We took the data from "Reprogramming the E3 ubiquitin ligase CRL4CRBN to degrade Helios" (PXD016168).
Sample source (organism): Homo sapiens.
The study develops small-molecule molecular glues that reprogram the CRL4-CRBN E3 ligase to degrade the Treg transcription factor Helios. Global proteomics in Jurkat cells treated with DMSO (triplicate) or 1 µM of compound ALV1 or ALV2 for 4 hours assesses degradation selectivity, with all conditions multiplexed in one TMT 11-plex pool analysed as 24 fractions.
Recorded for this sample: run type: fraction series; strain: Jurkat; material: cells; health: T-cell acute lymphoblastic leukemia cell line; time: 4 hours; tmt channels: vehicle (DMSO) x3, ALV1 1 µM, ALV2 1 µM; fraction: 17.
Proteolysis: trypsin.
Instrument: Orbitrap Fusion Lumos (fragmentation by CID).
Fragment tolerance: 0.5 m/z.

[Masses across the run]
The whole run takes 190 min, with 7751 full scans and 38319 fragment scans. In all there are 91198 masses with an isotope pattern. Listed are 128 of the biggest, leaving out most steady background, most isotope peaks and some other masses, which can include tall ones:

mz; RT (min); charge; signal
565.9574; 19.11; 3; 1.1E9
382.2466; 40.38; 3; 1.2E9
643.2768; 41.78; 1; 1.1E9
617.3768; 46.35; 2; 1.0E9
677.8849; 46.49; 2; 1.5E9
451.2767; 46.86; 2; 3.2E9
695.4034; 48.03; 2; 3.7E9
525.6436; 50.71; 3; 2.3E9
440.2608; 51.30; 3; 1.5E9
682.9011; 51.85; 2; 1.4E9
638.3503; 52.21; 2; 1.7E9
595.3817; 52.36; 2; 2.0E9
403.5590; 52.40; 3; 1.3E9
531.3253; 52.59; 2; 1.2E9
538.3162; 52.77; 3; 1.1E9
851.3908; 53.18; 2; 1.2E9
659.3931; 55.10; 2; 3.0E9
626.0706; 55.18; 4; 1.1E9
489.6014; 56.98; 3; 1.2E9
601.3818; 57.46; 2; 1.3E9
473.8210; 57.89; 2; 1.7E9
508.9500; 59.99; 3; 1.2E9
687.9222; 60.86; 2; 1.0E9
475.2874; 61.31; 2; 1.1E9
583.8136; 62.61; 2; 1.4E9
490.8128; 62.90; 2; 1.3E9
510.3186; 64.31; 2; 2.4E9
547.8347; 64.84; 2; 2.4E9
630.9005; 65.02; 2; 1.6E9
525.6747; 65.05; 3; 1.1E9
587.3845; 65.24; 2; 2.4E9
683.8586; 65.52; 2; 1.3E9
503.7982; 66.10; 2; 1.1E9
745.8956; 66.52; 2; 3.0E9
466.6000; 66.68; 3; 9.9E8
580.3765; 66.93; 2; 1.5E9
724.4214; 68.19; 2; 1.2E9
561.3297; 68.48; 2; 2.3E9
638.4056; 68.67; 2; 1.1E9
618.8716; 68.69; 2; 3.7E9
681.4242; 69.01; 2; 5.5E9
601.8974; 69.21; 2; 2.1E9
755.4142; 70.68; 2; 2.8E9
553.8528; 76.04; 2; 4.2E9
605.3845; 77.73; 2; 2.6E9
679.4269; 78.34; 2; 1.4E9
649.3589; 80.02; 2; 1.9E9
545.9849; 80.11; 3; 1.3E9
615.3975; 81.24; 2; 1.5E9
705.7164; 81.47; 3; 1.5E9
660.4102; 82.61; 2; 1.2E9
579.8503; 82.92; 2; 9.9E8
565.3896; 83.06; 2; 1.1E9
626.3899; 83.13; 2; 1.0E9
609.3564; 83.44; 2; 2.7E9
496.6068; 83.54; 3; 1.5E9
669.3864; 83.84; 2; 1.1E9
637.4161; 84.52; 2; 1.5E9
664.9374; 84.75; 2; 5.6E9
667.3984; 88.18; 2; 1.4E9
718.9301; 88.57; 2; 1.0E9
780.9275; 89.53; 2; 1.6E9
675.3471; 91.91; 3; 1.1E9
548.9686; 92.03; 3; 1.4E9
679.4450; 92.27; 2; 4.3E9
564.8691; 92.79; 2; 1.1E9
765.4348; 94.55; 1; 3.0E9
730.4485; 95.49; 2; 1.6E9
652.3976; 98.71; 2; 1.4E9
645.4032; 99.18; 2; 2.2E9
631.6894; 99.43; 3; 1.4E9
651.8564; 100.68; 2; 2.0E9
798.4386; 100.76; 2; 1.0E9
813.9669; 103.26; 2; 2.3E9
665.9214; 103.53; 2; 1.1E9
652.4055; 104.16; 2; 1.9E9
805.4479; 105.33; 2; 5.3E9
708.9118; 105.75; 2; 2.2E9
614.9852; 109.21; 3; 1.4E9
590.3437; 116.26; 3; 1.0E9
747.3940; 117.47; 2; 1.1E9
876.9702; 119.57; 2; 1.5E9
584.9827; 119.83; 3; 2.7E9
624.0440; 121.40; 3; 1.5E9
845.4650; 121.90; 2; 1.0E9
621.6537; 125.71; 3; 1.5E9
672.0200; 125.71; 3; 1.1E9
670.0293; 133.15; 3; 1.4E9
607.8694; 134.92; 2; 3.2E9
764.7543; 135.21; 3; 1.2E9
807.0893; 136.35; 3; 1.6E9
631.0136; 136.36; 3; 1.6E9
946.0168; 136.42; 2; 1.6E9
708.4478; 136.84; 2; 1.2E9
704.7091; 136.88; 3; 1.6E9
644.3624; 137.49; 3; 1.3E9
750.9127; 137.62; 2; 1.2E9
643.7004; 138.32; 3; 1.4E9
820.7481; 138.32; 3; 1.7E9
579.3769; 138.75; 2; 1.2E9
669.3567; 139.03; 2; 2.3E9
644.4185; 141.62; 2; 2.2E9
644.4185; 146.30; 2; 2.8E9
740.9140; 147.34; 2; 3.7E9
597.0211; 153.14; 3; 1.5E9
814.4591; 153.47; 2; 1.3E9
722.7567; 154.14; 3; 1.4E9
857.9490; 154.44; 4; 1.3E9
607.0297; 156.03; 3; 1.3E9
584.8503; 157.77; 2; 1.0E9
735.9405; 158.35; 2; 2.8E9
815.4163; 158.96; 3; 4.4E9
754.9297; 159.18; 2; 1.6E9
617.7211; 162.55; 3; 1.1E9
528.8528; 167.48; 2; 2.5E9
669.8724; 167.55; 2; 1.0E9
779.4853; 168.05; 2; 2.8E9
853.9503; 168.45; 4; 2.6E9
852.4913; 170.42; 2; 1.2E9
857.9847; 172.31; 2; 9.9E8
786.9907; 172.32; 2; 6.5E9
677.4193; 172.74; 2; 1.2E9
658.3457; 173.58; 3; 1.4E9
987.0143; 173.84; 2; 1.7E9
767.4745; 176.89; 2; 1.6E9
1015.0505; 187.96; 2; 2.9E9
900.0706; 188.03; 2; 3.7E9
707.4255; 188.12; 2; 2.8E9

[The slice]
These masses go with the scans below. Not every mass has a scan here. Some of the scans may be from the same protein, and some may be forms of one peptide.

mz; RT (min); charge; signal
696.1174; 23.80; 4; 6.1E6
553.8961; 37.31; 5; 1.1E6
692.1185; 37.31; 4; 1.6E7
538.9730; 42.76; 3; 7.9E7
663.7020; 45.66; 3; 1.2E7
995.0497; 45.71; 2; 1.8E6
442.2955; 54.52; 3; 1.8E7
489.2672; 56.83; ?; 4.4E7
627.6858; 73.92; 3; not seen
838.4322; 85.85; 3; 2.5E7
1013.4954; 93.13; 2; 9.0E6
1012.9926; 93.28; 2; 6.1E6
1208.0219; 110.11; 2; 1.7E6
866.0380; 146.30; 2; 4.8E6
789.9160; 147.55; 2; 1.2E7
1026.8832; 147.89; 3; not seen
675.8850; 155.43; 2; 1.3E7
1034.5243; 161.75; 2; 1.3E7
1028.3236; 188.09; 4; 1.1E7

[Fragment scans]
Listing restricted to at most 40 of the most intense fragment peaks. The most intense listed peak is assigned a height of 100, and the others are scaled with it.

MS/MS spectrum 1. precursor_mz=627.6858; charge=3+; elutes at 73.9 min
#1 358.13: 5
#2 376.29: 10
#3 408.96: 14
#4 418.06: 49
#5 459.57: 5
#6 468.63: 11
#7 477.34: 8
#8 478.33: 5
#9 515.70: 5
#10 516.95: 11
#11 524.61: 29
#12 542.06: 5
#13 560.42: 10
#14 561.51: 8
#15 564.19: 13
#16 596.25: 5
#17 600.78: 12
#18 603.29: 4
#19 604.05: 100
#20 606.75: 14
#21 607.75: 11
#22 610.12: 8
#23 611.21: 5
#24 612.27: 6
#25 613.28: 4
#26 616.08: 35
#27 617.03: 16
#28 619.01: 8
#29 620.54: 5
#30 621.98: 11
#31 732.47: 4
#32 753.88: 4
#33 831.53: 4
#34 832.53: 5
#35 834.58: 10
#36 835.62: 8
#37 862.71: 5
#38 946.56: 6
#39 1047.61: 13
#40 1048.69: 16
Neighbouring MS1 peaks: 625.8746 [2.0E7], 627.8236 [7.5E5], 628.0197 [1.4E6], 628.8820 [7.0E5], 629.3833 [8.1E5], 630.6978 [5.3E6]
Proposed sequence: [TMT6plex]-SLSSQVDTPIM[Oxidation]TK[TMT6plex]
Confidence: 0.99
Interpreted peaks:
#1 358.13: 5 <?>
#2 376.29: 10 <y1>
#3 408.96: 14 <?>
#4 418.06: 49 <y5++>
#5 459.57: 5 <?>
#6 468.63: 11 <y6++>
#7 477.34: 8 <y2>
#8 478.33: 5 <?>
#9 515.70: 5 <?>
#10 516.95: 11 <y7-H2O++>
#11 524.61: 29 <b8++>
#12 542.06: 5 <?>
#13 560.42: 10 <?>
#14 561.51: 8 <?>
#15 564.19: 13 <?>
#16 596.25: 5 <?>
#17 600.78: 12 <?>
#18 603.29: 4 <?>
#19 604.05: 100 <?>
#20 606.75: 14 <?>
#21 607.75: 11 <?>
#22 610.12: 8 <?>
#23 611.21: 5 <?>
#24 612.27: 6 <?>
#25 613.28: 4 <?>
#26 616.08: 35 <?>
#27 617.03: 16 <?>
#28 619.01: 8 <?>
#29 620.54: 5 <b10-H2O++>
#30 621.98: 11 <prec-H2O+++>
#31 732.47: 4 <b5>
#32 753.88: 4 <?>
#33 831.53: 4 <b6>
#34 832.53: 5 <?>
#35 834.58: 10 <y5>
#36 835.62: 8 <?>
#37 862.71: 5 <?>
#38 946.56: 6 <b7>
#39 1047.61: 13 <b8>
#40 1048.69: 16 <?>

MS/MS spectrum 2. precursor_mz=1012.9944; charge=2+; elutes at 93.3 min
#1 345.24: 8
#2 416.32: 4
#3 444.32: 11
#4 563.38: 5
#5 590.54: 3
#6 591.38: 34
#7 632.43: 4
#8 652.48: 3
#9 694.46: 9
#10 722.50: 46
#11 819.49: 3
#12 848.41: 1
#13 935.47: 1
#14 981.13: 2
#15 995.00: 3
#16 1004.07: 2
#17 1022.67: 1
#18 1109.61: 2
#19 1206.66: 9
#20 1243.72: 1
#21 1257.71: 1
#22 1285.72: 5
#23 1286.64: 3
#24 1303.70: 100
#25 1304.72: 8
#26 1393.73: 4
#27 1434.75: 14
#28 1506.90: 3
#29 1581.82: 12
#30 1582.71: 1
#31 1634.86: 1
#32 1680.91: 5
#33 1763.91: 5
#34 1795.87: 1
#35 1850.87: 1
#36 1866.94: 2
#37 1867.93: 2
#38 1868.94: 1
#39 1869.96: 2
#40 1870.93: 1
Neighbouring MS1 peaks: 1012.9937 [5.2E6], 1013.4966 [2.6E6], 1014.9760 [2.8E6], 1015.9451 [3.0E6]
Proposed sequence: [TMT6plex]-DVFMPPSSSSELQESR
Confidence: 0.99
Interpreted peaks:
#1 345.24: 8 <b1>
#2 416.32: 4 <a2>
#3 444.32: 11 <b2>
#4 563.38: 5 <a3>
#5 590.54: 3 <?>
#6 591.38: 34 <b3>
#7 632.43: 4 <y5>
#8 652.48: 3 <y12++>
#9 694.46: 9 <a4>
#10 722.50: 46 <b4>
#11 819.49: 3 <b5>
#12 848.41: 1 <y7>
#13 935.47: 1 <?>
#14 981.13: 2 <?>
#15 995.00: 3 <?>
#16 1004.07: 2 <?>
#17 1022.67: 1 <?>
#18 1109.61: 2 <y10>
#19 1206.66: 9 <y11>
#20 1243.72: 1 <?>
#21 1257.71: 1 <?>
#22 1285.72: 5 <y12-H2O>
#23 1286.64: 3 <?>
#24 1303.70: 100 <y12>
#25 1304.72: 8 <y12 M+1>
#26 1393.73: 4 <b11>
#27 1434.75: 14 <y13>
#28 1506.90: 3 <b12>
#29 1581.82: 12 <y14>
#30 1582.71: 1 <y14 M+1>
#31 1634.86: 1 <b13>
#32 1680.91: 5 <y15>
#33 1763.91: 5 <b14>
#34 1795.87: 1 <?>
#35 1850.87: 1 <b15>
#36 1866.94: 2 <?>
#37 1867.93: 2 <?>
#38 1868.94: 1 <?>
#39 1869.96: 2 <?>
#40 1870.93: 1 <?>

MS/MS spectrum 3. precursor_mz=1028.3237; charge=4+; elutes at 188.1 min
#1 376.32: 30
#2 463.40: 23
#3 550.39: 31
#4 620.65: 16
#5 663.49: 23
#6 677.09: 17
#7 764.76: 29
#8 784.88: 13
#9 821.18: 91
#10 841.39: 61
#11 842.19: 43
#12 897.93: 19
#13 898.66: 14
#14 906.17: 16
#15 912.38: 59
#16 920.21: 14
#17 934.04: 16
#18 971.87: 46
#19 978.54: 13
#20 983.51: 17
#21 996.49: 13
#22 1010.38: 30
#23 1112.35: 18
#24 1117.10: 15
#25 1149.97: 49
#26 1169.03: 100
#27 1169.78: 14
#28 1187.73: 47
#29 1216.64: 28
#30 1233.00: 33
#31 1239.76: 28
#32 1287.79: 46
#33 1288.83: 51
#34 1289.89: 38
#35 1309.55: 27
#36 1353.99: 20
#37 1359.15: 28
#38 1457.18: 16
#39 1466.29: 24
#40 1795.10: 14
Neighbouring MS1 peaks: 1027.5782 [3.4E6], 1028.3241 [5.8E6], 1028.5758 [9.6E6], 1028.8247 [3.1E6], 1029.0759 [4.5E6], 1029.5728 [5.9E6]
Proposed sequence: [TMT6plex]-LVIFPDHYEIALPNIEELPALVTIAC[Carbamidomethyl]DAVLSSK[TMT6plex] at M+1
Confidence: 0.70
Also possible: [TMT6plex]-LVIFPDHYEIALPN[Deamidated]IEELPALVTIAC[Carbamidomethyl]DAVLSSK[TMT6plex] 0.20
Either deamidation, or the instrument picked a heavier isotope.
Interpreted peaks under the best match:
#1 376.32: 30 <y1>
#2 463.40: 23 <y2>
#3 550.39: 31 <y3>
#4 620.65: 16 <?>
#5 663.49: 23 <y4>
#6 677.09: 17 <?>
#7 764.76: 29 <b11++>
#8 784.88: 13 <?>
#9 821.18: 91 <b12++>
#10 841.39: 61 <?>
#11 842.19: 43 <?>
#12 897.93: 19 <?>
#13 898.66: 14 <?>
#14 906.17: 16 <?>
#15 912.38: 59 <?>
#16 920.21: 14 <?>
#17 934.04: 16 <?>
#18 971.87: 46 <?>
#19 978.54: 13 <?>
#20 983.51: 17 <b15++>
#21 996.49: 13 <?>
#22 1010.38: 30 <?>
#23 1112.35: 18 <b17++>
#24 1117.10: 15 <?>
#25 1149.97: 49 <?>
#26 1169.03: 100 <b18++>
#27 1169.78: 14 <?>
#28 1187.73: 47 <?>
#29 1216.64: 28 <?>
#30 1233.00: 33 <?>
#31 1239.76: 28 <?>
#32 1287.79: 46 <?>
#33 1288.83: 51 <?>
#34 1289.89: 38 <?>
#35 1309.55: 27 <b21++>
#36 1353.99: 20 <?>
#37 1359.15: 28 <b22++>
#38 1457.18: 16 <?>
#39 1466.29: 24 <b24++>
#40 1795.10: 14 <?>

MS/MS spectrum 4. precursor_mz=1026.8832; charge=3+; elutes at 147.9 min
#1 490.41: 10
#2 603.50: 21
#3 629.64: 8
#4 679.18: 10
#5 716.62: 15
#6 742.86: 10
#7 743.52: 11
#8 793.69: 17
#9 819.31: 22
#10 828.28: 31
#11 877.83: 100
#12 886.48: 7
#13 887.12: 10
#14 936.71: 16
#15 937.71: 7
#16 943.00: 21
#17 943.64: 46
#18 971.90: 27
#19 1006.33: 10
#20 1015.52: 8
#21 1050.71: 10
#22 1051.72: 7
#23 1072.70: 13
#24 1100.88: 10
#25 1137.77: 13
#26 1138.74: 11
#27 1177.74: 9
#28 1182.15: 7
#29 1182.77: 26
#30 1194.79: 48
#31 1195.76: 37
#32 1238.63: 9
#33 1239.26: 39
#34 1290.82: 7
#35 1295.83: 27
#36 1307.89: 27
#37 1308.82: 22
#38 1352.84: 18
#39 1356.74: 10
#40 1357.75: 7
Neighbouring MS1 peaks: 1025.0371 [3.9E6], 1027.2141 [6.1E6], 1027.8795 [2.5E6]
Proposed sequence: [TMT6plex]-QNHVTADDFVQTSVIGSNGYILNK[TMT6plex]
Confidence: 0.99
Interpreted peaks:
#1 490.41: 10 <y2>
#2 603.50: 21 <y3>
#3 629.64: 8 <b9++>
#4 679.18: 10 <b10++>
#5 716.62: 15 <y4>
#6 742.86: 10 <?>
#7 743.52: 11 <?>
#8 793.69: 17 <b12++>
#9 819.31: 22 <?>
#10 828.28: 31 <b13-H2O++>
#11 877.83: 100 <b14-H2O++>
#12 886.48: 7 <b14++>
#13 887.12: 10 <?>
#14 936.71: 16 <y6>
#15 937.71: 7 <y6 M+1>
#16 943.00: 21 <b15++>
#17 943.64: 46 <?>
#18 971.90: 27 <b16++>
#19 1006.33: 10 <b17-H2O++>
#20 1015.52: 8 <?>
#21 1050.71: 10 <y7>
#22 1051.72: 7 <y7 M+1>
#23 1072.70: 13 <?>
#24 1100.88: 10 <b19++>
#25 1137.77: 13 <y8>
#26 1138.74: 11 <y8 M+1>
#27 1177.74: 9 <?>
#28 1182.15: 7 <b20++>
#29 1182.77: 26 <?>
#30 1194.79: 48 <y9>
#31 1195.76: 37 <y9 M+1>
#32 1238.63: 9 <b21++>
#33 1239.26: 39 <?>
#34 1290.82: 7 <y10-NH3>
#35 1295.83: 27 <?>
#36 1307.89: 27 <y10>
#37 1308.82: 22 <y10 M+1>
#38 1352.84: 18 <?>
#39 1356.74: 10 <b10>
#40 1357.75: 7 <b10 M+1>

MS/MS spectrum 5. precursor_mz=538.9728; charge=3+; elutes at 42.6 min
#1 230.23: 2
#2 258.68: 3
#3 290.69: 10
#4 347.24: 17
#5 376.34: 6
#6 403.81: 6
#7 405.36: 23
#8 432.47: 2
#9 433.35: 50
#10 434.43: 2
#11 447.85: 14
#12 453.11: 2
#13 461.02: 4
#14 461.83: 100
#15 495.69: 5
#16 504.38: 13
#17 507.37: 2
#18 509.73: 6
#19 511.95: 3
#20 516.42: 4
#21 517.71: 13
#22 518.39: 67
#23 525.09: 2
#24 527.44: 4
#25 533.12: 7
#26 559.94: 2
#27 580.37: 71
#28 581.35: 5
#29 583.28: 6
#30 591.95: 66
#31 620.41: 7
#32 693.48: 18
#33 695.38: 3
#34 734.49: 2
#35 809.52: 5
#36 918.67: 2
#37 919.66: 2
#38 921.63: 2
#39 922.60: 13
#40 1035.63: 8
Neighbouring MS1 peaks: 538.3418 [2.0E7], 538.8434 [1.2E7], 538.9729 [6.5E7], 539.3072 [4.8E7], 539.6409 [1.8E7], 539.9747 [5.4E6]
Proposed sequence: [TMT6plex]-HQAENLLM[Oxidation]GK[TMT6plex]
Confidence: 0.99
Interpreted peaks:
#1 230.23: 2 <?>
#2 258.68: 3 <?>
#3 290.69: 10 <y3++>
#4 347.24: 17 <y4++>
#5 376.34: 6 <y1>
#6 403.81: 6 <y5++>
#7 405.36: 23 <b5++>
#8 432.47: 2 <?>
#9 433.35: 50 <y2>
#10 434.43: 2 <y2 M+1>
#11 447.85: 14 <?>
#12 453.11: 2 <?>
#13 461.02: 4 <y6++>
#14 461.83: 100 <b6++>
#15 495.69: 5 <?>
#16 504.38: 13 <?>
#17 507.37: 2 <?>
#18 509.73: 6 <?>
#19 511.95: 3 <?>
#20 516.42: 4 <y7-H2O++>
#21 517.71: 13 <?>
#22 518.39: 67 <b7++>
#23 525.09: 2 <?>
#24 527.44: 4 <?>
#25 533.12: 7 <prec-H2O+++>
#26 559.94: 2 <?>
#27 580.37: 71 <y3>
#28 581.35: 5 <y3 M+1>
#29 583.28: 6 <?>
#30 591.95: 66 <b8++>
#31 620.41: 7 <b9++>
#32 693.48: 18 <y4>
#33 695.38: 3 <b4>
#34 734.49: 2 <?>
#35 809.52: 5 <b5>
#36 918.67: 2 <?>
#37 919.66: 2 <?>
#38 921.63: 2 <?>
#39 922.60: 13 <b6>
#40 1035.63: 8 <b7>

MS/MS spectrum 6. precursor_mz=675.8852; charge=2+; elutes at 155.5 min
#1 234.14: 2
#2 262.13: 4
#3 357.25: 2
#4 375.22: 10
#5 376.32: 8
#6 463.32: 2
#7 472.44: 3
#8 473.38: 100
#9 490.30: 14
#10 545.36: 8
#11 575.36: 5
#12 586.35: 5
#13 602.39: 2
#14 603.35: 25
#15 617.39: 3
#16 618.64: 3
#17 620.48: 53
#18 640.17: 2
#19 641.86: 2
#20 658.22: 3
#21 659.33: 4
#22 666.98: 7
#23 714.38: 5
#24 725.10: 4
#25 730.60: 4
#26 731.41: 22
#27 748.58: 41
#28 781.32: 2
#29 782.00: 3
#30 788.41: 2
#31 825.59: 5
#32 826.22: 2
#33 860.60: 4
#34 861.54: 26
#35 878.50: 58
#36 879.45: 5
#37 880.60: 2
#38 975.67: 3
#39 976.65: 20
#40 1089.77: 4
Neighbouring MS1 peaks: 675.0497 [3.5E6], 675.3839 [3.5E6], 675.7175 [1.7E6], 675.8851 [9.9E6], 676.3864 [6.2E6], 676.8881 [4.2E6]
Proposed sequence: NFIDIQFPK[TMT6plex]
Confidence: 0.99
Interpreted peaks:
#1 234.14: 2 <a2>
#2 262.13: 4 <b2>
#3 357.25: 2 <b3-H2O>
#4 375.22: 10 <b3>
#5 376.32: 8 <y1>
#6 463.32: 2 <?>
#7 472.44: 3 <?>
#8 473.38: 100 <y2>
#9 490.30: 14 <b4>
#10 545.36: 8 <y7++>
#11 575.36: 5 <a5>
#12 586.35: 5 <b5-NH3>
#13 602.39: 2 <y3-H2O>
#14 603.35: 25 <b5>
#15 617.39: 3 <?>
#16 618.64: 3 <?>
#17 620.48: 53 <y3>
#18 640.17: 2 <?>
#19 641.86: 2 <?>
#20 658.22: 3 <?>
#21 659.33: 4 <?>
#22 666.98: 7 <prec-H2O++>
#23 714.38: 5 <b6-NH3>
#24 725.10: 4 <?>
#25 730.60: 4 <?>
#26 731.41: 22 <b6>
#27 748.58: 41 <y4>
#28 781.32: 2 <?>
#29 782.00: 3 <?>
#30 788.41: 2 <?>
#31 825.59: 5 <?>
#32 826.22: 2 <?>
#33 860.60: 4 <b7-H2O>
#34 861.54: 26 <y5>
#35 878.50: 58 <b7>
#36 879.45: 5 <b7 M+1>
#37 880.60: 2 <?>
#38 975.67: 3 <b8>
#39 976.65: 20 <y6>
#40 1089.77: 4 <y7>

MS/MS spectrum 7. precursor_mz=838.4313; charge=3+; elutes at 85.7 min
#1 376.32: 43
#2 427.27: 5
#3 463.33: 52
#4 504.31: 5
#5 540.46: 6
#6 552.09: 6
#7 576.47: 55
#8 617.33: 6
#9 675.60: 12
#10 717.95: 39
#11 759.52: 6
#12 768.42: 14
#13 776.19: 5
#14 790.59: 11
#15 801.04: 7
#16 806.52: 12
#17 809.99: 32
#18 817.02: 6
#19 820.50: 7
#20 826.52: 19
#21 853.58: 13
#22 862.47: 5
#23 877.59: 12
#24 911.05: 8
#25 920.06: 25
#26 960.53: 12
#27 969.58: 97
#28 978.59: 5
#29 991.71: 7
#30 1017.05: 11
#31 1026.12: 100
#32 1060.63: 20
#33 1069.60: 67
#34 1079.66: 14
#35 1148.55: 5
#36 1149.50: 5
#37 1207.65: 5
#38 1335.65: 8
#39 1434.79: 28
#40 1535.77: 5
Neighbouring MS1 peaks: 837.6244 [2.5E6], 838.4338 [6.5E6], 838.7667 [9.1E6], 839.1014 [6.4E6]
Proposed sequence: [TMT6plex]-TLDC[Carbamidomethyl]GSQTDQVTTSDVISK[TMT6plex]
Confidence: 0.99
Interpreted peaks:
#1 376.32: 43 <y1>
#2 427.27: 5 <?>
#3 463.33: 52 <y2>
#4 504.31: 5 <?>
#5 540.46: 6 <y8++>
#6 552.09: 6 <?>
#7 576.47: 55 <y3>
#8 617.33: 6 <?>
#9 675.60: 12 <y4>
#10 717.95: 39 <b11++>
#11 759.52: 6 <?>
#12 768.42: 14 <b12++>
#13 776.19: 5 <?>
#14 790.59: 11 <y5>
#15 801.04: 7 <?>
#16 806.52: 12 <?>
#17 809.99: 32 <b13-H2O++>
#18 817.02: 6 <y13-H2O++>
#19 820.50: 7 <?>
#20 826.52: 19 <?>
#21 853.58: 13 <b14-H2O++>
#22 862.47: 5 <b14++>
#23 877.59: 12 <y6>
#24 911.05: 8 <b15-H2O++>
#25 920.06: 25 <b15++>
#26 960.53: 12 <b16-H2O++ or y7-H2O>
#27 969.58: 97 <b16++>
#28 978.59: 5 <y7>
#29 991.71: 7 <b7>
#30 1017.05: 11 <b17-H2O++>
#31 1026.12: 100 <b17++>
#32 1060.63: 20 <b18-H2O++>
#33 1069.60: 67 <b18++>
#34 1079.66: 14 <y8>
#35 1148.55: 5 <?>
#36 1149.50: 5 <?>
#37 1207.65: 5 <b9>
#38 1335.65: 8 <b10>
#39 1434.79: 28 <b11>
#40 1535.77: 5 <b12>

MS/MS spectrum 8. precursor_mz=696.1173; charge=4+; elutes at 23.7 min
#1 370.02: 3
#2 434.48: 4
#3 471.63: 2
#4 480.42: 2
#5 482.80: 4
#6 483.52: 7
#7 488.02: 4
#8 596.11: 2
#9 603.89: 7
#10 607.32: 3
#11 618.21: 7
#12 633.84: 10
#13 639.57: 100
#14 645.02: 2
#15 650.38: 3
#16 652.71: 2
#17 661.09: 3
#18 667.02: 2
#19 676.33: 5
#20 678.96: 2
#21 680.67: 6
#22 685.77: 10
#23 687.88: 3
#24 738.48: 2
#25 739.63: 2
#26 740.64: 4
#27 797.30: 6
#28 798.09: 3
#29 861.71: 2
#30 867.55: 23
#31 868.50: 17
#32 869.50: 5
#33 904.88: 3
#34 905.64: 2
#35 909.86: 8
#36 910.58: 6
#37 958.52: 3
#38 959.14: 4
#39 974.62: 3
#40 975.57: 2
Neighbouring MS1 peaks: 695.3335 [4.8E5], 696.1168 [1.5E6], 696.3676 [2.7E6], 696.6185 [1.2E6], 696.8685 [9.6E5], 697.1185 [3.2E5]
Proposed sequence: [TMT6plex]-LHEEEPPQNM[Oxidation]K[TMT6plex]PQSGNDK[TMT6plex]
Confidence: 0.65
Interpreted peaks:
#1 370.02: 3 <?>
#2 434.48: 4 <?>
#3 471.63: 2 <?>
#4 480.42: 2 <b2>
#5 482.80: 4 <?>
#6 483.52: 7 <?>
#7 488.02: 4 <?>
#8 596.11: 2 <?>
#9 603.89: 7 <?>
#10 607.32: 3 <?>
#11 618.21: 7 <?>
#12 633.84: 10 <?>
#13 639.57: 100 <?>
#14 645.02: 2 <?>
#15 650.38: 3 <?>
#16 652.71: 2 <?>
#17 661.09: 3 <?>
#18 667.02: 2 <?>
#19 676.33: 5 <?>
#20 678.96: 2 <?>
#21 680.67: 6 <?>
#22 685.77: 10 <?>
#23 687.88: 3 <?>
#24 738.48: 2 <b4>
#25 739.63: 2 <?>
#26 740.64: 4 <?>
#27 797.30: 6 <?>
#28 798.09: 3 <?>
#29 861.71: 2 <?>
#30 867.55: 23 <b5>
#31 868.50: 17 <?>
#32 869.50: 5 <?>
#33 904.88: 3 <?>
#34 905.64: 2 <?>
#35 909.86: 8 <?>
#36 910.58: 6 <?>
#37 958.52: 3 <?>
#38 959.14: 4 <?>
#39 974.62: 3 <y7>
#40 975.57: 2 <?>

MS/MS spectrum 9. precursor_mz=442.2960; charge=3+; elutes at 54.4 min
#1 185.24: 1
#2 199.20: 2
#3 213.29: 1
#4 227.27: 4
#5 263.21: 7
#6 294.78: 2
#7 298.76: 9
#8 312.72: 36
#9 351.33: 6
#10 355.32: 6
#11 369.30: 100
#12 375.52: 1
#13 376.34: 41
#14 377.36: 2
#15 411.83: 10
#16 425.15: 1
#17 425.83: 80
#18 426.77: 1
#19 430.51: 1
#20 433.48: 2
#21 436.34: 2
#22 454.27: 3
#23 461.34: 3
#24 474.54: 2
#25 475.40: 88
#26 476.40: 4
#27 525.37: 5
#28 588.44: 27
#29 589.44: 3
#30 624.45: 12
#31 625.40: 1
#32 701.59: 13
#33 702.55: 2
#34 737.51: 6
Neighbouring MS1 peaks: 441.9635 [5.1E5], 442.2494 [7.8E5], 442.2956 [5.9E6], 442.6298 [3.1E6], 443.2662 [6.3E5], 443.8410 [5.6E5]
Proposed sequence: [TMT6plex]-SHAVLLVK[TMT6plex]
Confidence: 0.99
Interpreted peaks:
#1 185.24: 1 <?>
#2 199.20: 2 <?>
#3 213.29: 1 <?>
#4 227.27: 4 <?>
#5 263.21: 7 <b3++>
#6 294.78: 2 <y3++>
#7 298.76: 9 <?>
#8 312.72: 36 <b4++>
#9 351.33: 6 <y4++>
#10 355.32: 6 <?>
#11 369.30: 100 <b5++>
#12 375.52: 1 <?>
#13 376.34: 41 <y1>
#14 377.36: 2 <y1 M+1>
#15 411.83: 10 <?>
#16 425.15: 1 <?>
#17 425.83: 80 <b6++>
#18 426.77: 1 <?>
#19 430.51: 1 <?>
#20 433.48: 2 <?>
#21 436.34: 2 <?>
#22 454.27: 3 <b2>
#23 461.34: 3 <?>
#24 474.54: 2 <?>
#25 475.40: 88 <y2>
#26 476.40: 4 <y2 M+1>
#27 525.37: 5 <b3>
#28 588.44: 27 <y3>
#29 589.44: 3 <y3 M+1>
#30 624.45: 12 <b4>
#31 625.40: 1 <b4 M+1>
#32 701.59: 13 <y4>
#33 702.55: 2 <y4 M+1>
#34 737.51: 6 <b5>

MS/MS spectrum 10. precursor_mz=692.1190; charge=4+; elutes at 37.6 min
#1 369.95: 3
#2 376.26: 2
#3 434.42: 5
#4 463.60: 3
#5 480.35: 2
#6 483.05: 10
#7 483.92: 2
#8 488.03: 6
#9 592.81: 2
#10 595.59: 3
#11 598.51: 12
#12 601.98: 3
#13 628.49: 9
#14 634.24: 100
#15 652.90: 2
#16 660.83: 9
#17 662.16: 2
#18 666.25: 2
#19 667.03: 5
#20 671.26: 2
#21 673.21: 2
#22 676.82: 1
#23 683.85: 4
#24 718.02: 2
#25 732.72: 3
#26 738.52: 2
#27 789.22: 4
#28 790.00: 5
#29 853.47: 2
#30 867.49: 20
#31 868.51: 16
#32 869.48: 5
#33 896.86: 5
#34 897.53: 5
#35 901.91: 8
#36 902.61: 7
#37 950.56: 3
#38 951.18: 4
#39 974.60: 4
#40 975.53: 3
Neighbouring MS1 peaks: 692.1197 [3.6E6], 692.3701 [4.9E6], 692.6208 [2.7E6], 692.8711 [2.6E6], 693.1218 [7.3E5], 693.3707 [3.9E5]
Proposed sequence: [TMT6plex]-LHEEEPPQNMK[TMT6plex]PQSGNDK[TMT6plex]
Confidence: 0.99
Interpreted peaks:
#1 369.95: 3 <b4++>
#2 376.26: 2 <?>
#3 434.42: 5 <b5++>
#4 463.60: 3 <?>
#5 480.35: 2 <?>
#6 483.05: 10 <b6++>
#7 483.92: 2 <?>
#8 488.03: 6 <?>
#9 592.81: 2 <?>
#10 595.59: 3 <?>
#11 598.51: 12 <?>
#12 601.98: 3 <?>
#13 628.49: 9 <?>
#14 634.24: 100 <?>
#15 652.90: 2 <?>
#16 660.83: 9 <?>
#17 662.16: 2 <?>
#18 666.25: 2 <?>
#19 667.03: 5 <?>
#20 671.26: 2 <?>
#21 673.21: 2 <?>
#22 676.82: 1 <?>
#23 683.85: 4 <?>
#24 718.02: 2 <?>
#25 732.72: 3 <?>
#26 738.52: 2 <?>
#27 789.22: 4 <y10++>
#28 790.00: 5 <?>
#29 853.47: 2 <?>
#30 867.49: 20 <b5>
#31 868.51: 16 <?>
#32 869.48: 5 <?>
#33 896.86: 5 <?>
#34 897.53: 5 <?>
#35 901.91: 8 <?>
#36 902.61: 7 <?>
#37 950.56: 3 <?>
#38 951.18: 4 <?>
#39 974.60: 4 <y7>
#40 975.53: 3 <?>

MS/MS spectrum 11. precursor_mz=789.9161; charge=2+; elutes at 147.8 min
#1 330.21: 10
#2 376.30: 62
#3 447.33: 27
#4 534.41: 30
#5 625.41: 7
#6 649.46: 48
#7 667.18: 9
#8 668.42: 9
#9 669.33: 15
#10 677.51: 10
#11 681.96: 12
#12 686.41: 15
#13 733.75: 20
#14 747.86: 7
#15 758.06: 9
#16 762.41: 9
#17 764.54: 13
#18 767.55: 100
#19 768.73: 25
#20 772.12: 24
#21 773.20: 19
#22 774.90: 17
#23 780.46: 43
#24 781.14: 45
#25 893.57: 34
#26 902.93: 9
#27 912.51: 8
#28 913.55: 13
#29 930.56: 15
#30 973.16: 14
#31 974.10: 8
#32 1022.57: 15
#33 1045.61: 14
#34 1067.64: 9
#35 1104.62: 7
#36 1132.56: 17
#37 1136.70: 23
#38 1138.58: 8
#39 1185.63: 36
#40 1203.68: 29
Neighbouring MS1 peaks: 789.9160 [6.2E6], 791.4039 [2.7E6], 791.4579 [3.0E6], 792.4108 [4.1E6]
Proposed sequence: SELLNELMDSAK[TMT6plex]
Confidence: 0.99
Interpreted peaks:
#1 330.21: 10 <b3>
#2 376.30: 62 <y1>
#3 447.33: 27 <y2 or y6++>
#4 534.41: 30 <y3>
#5 625.41: 7 <y9++>
#6 649.46: 48 <y4>
#7 667.18: 9 <?>
#8 668.42: 9 <?>
#9 669.33: 15 <b6-NH3>
#10 677.51: 10 <?>
#11 681.96: 12 <y10++>
#12 686.41: 15 <b6>
#13 733.75: 20 <?>
#14 747.86: 7 <?>
#15 758.06: 9 <?>
#16 762.41: 9 <y5-H2O>
#17 764.54: 13 <?>
#18 767.55: 100 <?>
#19 768.73: 25 <?>
#20 772.12: 24 <?>
#21 773.20: 19 <?>
#22 774.90: 17 <?>
#23 780.46: 43 <y5>
#24 781.14: 45 <prec-H2O++>
#25 893.57: 34 <y6>
#26 902.93: 9 <?>
#27 912.51: 8 <b8-H2O>
#28 913.55: 13 <b8-NH3>
#29 930.56: 15 <b8>
#30 973.16: 14 <?>
#31 974.10: 8 <?>
#32 1022.57: 15 <y7>
#33 1045.61: 14 <b9>
#34 1067.64: 9 <?>
#35 1104.62: 7 <a10>
#36 1132.56: 17 <b10>
#37 1136.70: 23 <y8>
#38 1138.58: 8 <?>
#39 1185.63: 36 <b11-H2O>
#40 1203.68: 29 <b11>

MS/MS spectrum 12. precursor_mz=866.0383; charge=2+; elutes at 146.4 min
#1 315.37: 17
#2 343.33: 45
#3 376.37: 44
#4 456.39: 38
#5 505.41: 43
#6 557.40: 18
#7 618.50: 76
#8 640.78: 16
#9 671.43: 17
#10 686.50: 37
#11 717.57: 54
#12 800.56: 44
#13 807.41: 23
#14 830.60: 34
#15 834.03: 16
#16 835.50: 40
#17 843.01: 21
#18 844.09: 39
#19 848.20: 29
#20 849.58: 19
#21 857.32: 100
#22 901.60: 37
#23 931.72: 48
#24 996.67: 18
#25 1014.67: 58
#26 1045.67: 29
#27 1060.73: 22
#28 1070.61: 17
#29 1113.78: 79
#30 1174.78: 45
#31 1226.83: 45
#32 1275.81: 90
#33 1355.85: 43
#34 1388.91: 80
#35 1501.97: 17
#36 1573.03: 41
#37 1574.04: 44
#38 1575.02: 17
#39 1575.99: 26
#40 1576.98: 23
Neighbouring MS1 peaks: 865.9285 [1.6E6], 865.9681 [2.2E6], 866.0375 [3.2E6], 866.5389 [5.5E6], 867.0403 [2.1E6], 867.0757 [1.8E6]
Proposed sequence: [TMT6plex]-IITNETLVIEK[TMT6plex]
Confidence: 0.99
Interpreted peaks:
#1 315.37: 17 <a1>
#2 343.33: 45 <b1>
#3 376.37: 44 <y1>
#4 456.39: 38 <b2>
#5 505.41: 43 <y2>
#6 557.40: 18 <b3>
#7 618.50: 76 <y3>
#8 640.78: 16 <?>
#9 671.43: 17 <b4>
#10 686.50: 37 <?>
#11 717.57: 54 <y4>
#12 800.56: 44 <b5>
#13 807.41: 23 <?>
#14 830.60: 34 <y5>
#15 834.03: 16 <?>
#16 835.50: 40 <?>
#17 843.01: 21 <?>
#18 844.09: 39 <?>
#19 848.20: 29 <?>
#20 849.58: 19 <?>
#21 857.32: 100 <prec-H2O++>
#22 901.60: 37 <b6>
#23 931.72: 48 <y6>
#24 996.67: 18 <b7-H2O>
#25 1014.67: 58 <b7>
#26 1045.67: 29 <?>
#27 1060.73: 22 <y7>
#28 1070.61: 17 <?>
#29 1113.78: 79 <b8>
#30 1174.78: 45 <y8>
#31 1226.83: 45 <b9>
#32 1275.81: 90 <y9>
#33 1355.85: 43 <b10>
#34 1388.91: 80 <y10>
#35 1501.97: 17 <?>
#36 1573.03: 41 <?>
#37 1574.04: 44 <?>
#38 1575.02: 17 <?>
#39 1575.99: 26 <?>
#40 1576.98: 23 <?>

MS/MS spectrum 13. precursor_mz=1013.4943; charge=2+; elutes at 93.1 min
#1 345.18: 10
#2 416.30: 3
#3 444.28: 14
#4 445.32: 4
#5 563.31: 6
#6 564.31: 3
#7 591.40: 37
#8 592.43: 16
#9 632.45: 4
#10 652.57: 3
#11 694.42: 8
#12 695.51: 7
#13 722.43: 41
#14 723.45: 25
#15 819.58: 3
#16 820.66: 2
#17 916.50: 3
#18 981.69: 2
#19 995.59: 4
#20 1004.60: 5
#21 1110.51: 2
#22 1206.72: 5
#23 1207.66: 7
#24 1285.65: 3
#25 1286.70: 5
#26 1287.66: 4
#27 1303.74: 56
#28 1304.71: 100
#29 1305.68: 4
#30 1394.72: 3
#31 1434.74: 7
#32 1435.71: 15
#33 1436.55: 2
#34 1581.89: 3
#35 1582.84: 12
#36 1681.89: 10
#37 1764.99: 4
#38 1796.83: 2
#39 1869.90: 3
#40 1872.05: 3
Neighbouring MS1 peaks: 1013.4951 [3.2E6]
Proposed sequence: [TMT6plex]-DVFMPPSSSSELQESR at M+1
Confidence: 0.90
Interpreted peaks:
#1 345.18: 10 <b1>
#2 416.30: 3 <a2>
#3 444.28: 14 <b2>
#4 445.32: 4 <b2 M+1>
#5 563.31: 6 <a3>
#6 564.31: 3 <?>
#7 591.40: 37 <b3>
#8 592.43: 16 <b3 M+1>
#9 632.45: 4 <y5>
#10 652.57: 3 <y12++>
#11 694.42: 8 <a4>
#12 695.51: 7 <?>
#13 722.43: 41 <b4>
#14 723.45: 25 <b4 M+1>
#15 819.58: 3 <b5>
#16 820.66: 2 <?>
#17 916.50: 3 <b6>
#18 981.69: 2 <?>
#19 995.59: 4 <?>
#20 1004.60: 5 <?>
#21 1110.51: 2 <?>
#22 1206.72: 5 <y11>
#23 1207.66: 7 <?>
#24 1285.65: 3 <y12-H2O>
#25 1286.70: 5 <y12-NH3>
#26 1287.66: 4 <y12-NH3 M+1>
#27 1303.74: 56 <y12>
#28 1304.71: 100 <?>
#29 1305.68: 4 <?>
#30 1394.72: 3 <?>
#31 1434.74: 7 <y13>
#32 1435.71: 15 <?>
#33 1436.55: 2 <?>
#34 1581.89: 3 <y14>
#35 1582.84: 12 <?>
#36 1681.89: 10 <?>
#37 1764.99: 4 <?>
#38 1796.83: 2 <?>
#39 1869.90: 3 <?>
#40 1872.05: 3 <?>

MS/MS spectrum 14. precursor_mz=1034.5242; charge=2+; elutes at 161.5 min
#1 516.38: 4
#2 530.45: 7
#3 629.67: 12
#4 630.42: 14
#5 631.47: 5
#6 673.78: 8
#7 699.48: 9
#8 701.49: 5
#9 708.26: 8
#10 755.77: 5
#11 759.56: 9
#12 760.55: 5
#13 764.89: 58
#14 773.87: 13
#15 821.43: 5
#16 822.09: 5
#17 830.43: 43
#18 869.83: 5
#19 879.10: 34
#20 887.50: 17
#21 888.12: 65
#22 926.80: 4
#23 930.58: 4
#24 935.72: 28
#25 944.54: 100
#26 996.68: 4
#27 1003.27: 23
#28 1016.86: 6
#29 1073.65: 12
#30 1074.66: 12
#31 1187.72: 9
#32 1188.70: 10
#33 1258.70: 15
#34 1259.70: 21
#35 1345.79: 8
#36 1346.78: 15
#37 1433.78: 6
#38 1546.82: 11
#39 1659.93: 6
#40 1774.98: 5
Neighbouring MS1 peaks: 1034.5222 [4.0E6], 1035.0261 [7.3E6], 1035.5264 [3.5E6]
Proposed sequence: [TMT6plex]-ATGATQQDANASSLLDIY
Confidence: 0.90
Interpreted peaks:
#1 516.38: 4 <?>
#2 530.45: 7 <b4>
#3 629.67: 12 <?>
#4 630.42: 14 <?>
#5 631.47: 5 <b5>
#6 673.78: 8 <?>
#7 699.48: 9 <?>
#8 701.49: 5 <?>
#9 708.26: 8 <?>
#10 755.77: 5 <?>
#11 759.56: 9 <b6>
#12 760.55: 5 <b6 M+1>
#13 764.89: 58 <?>
#14 773.87: 13 <?>
#15 821.43: 5 <?>
#16 822.09: 5 <?>
#17 830.43: 43 <?>
#18 869.83: 5 <?>
#19 879.10: 34 <?>
#20 887.50: 17 <b7>
#21 888.12: 65 <?>
#22 926.80: 4 <?>
#23 930.58: 4 <?>
#24 935.72: 28 <?>
#25 944.54: 100 <?>
#26 996.68: 4 <?>
#27 1003.27: 23 <?>
#28 1016.86: 6 <?>
#29 1073.65: 12 <b9>
#30 1074.66: 12 <?>
#31 1187.72: 9 <b10>
#32 1188.70: 10 <?>
#33 1258.70: 15 <b11>
#34 1259.70: 21 <?>
#35 1345.79: 8 <b12>
#36 1346.78: 15 <?>
#37 1433.78: 6 <?>
#38 1546.82: 11 <?>
#39 1659.93: 6 <?>
#40 1774.98: 5 <?>

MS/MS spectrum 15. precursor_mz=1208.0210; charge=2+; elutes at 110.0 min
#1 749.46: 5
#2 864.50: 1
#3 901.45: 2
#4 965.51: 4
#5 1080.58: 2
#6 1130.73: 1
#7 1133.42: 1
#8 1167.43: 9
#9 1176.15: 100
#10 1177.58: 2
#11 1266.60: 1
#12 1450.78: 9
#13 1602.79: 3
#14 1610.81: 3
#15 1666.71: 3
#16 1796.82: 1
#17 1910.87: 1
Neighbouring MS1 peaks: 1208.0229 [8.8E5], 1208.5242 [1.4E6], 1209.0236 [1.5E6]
Proposed sequence: [TMT6plex]-M[Oxidation]QNWC[Carbamidomethyl]PSWSEDETLC[Carbamidomethyl]AR
Confidence: 0.99
Interpreted peaks:
#1 749.46: 5 <y6>
#2 864.50: 1 <y7>
#3 901.45: 2 <?>
#4 965.51: 4 <b5>
#5 1080.58: 2 <y9>
#6 1130.73: 1 <?>
#7 1133.42: 1 <?>
#8 1167.43: 9 <?>
#9 1176.15: 100 <?>
#10 1177.58: 2 <?>
#11 1266.60: 1 <y10>
#12 1450.78: 9 <y12>
#13 1602.79: 3 <?>
#14 1610.81: 3 <y13>
#15 1666.71: 3 <b11>
#16 1796.82: 1 <y14>
#17 1910.87: 1 <y15>

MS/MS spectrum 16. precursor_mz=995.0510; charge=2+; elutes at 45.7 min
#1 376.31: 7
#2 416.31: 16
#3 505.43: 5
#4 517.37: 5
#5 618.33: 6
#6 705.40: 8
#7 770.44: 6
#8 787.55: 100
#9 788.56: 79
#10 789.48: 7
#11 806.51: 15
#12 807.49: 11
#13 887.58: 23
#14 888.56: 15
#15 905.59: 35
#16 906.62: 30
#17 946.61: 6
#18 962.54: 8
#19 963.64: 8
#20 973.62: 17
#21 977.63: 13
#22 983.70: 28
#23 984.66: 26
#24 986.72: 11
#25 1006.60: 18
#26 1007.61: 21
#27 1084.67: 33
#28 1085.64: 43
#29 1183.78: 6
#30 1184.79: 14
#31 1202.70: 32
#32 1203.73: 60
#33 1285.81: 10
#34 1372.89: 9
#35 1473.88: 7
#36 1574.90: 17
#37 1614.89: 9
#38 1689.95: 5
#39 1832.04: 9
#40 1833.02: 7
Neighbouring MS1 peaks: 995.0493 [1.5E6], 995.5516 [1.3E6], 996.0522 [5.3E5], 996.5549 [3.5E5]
Proposed sequence: [TMT6plex]-ADTTSTVTPVPGQEK[TMT6plex]
Confidence: 0.99
Interpreted peaks:
#1 376.31: 7 <y1>
#2 416.31: 16 <b2>
#3 505.43: 5 <y2>
#4 517.37: 5 <b3>
#5 618.33: 6 <b4>
#6 705.40: 8 <b5>
#7 770.44: 6 <y5-NH3>
#8 787.55: 100 <y5>
#9 788.56: 79 <?>
#10 789.48: 7 <?>
#11 806.51: 15 <b6>
#12 807.49: 11 <?>
#13 887.58: 23 <b7-H2O>
#14 888.56: 15 <b7-H2O M+1>
#15 905.59: 35 <b7>
#16 906.62: 30 <?>
#17 946.61: 6 <?>
#18 962.54: 8 <?>
#19 963.64: 8 <?>
#20 973.62: 17 <?>
#21 977.63: 13 <?>
#22 983.70: 28 <y7>
#23 984.66: 26 <?>
#24 986.72: 11 <?>
#25 1006.60: 18 <b8>
#26 1007.61: 21 <?>
#27 1084.67: 33 <y8>
#28 1085.64: 43 <b9-H2O>
#29 1183.78: 6 <y9>
#30 1184.79: 14 <b10-H2O>
#31 1202.70: 32 <b10>
#32 1203.73: 60 <?>
#33 1285.81: 10 <?>
#34 1372.89: 9 <?>
#35 1473.88: 7 <?>
#36 1574.90: 17 <?>
#37 1614.89: 9 <?>
#38 1689.95: 5 <?>
#39 1832.04: 9 <?>
#40 1833.02: 7 <?>

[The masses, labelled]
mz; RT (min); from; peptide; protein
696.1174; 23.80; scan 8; [TMT6plex]-LHEEEPPQNM[Oxidation]K[TMT6plex]PQSGNDK[TMT6plex] (uncertain); EIF2A, if the peptide is right
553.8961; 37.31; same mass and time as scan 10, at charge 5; [TMT6plex]-LHEEEPPQNMK[TMT6plex]PQSGNDK[TMT6plex]; EIF2A
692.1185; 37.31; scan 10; [TMT6plex]-LHEEEPPQNMK[TMT6plex]PQSGNDK[TMT6plex]; EIF2A
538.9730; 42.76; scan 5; [TMT6plex]-HQAENLLM[Oxidation]GK[TMT6plex]; GRAP2
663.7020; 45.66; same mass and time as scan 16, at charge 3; [TMT6plex]-ADTTSTVTPVPGQEK[TMT6plex]; EHMT1
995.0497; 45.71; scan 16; [TMT6plex]-ADTTSTVTPVPGQEK[TMT6plex]; EHMT1
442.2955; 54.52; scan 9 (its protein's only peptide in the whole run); [TMT6plex]-SHAVLLVK[TMT6plex]; KIF22 (rests on one peptide)
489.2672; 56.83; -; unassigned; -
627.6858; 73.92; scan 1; [TMT6plex]-SLSSQVDTPIM[Oxidation]TK[TMT6plex]; ETAA1
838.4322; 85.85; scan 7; [TMT6plex]-TLDC[Carbamidomethyl]GSQTDQVTTSDVISK[TMT6plex]; CEP152
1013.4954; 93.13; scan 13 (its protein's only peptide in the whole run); [TMT6plex]-DVFMPPSSSSELQESR at M+1; MBD4 (rests on one peptide)
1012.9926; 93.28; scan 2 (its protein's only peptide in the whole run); [TMT6plex]-DVFMPPSSSSELQESR; MBD4 (rests on one peptide)
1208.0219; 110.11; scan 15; [TMT6plex]-M[Oxidation]QNWC[Carbamidomethyl]PSWSEDETLC[Carbamidomethyl]AR; EIF2A
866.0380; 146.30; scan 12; [TMT6plex]-IITNETLVIEK[TMT6plex]; ETAA1
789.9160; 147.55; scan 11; SELLNELMDSAK[TMT6plex]; PTCD3
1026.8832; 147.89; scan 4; [TMT6plex]-QNHVTADDFVQTSVIGSNGYILNK[TMT6plex]; EHMT1
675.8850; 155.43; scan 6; NFIDIQFPK[TMT6plex]; GRAP2
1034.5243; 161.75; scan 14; [TMT6plex]-ATGATQQDANASSLLDIY; NOLC1
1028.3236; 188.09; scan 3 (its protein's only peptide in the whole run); [TMT6plex]-LVIFPDHYEIALPNIEELPALVTIAC[Carbamidomethyl]DAVLSSK[TMT6plex] at M+1 (uncertain); USP13 (rests on one peptide)

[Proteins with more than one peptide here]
- Scans 1 and 12: 2 peptides of Ewing's tumor-associated antigen 1 (ETAA1, Q9NY74). These scans cover residues 324-334 and 342-354 of its 926 residues.
- Scans 4 and 16: 2 peptides of Histone-lysine N-methyltransferase EHMT1 (EHMT1, Q9H9B1). These scans cover residues 106-129 and 645-659 of its 1298 residues.
- Scans 5 and 6: 2 peptides of GRB2-related adapter protein 2 (GRAP2, O75791). These scans cover residues 49-57 and 66-75 of its 330 residues.
- Scans 10 and 15: 2 peptides of Eukaryotic translation initiation factor 2A (EIF2A, Q9BY44). These scans cover residues 128-144 and 461-478 of its 585 residues. Scan 8 may belong here too.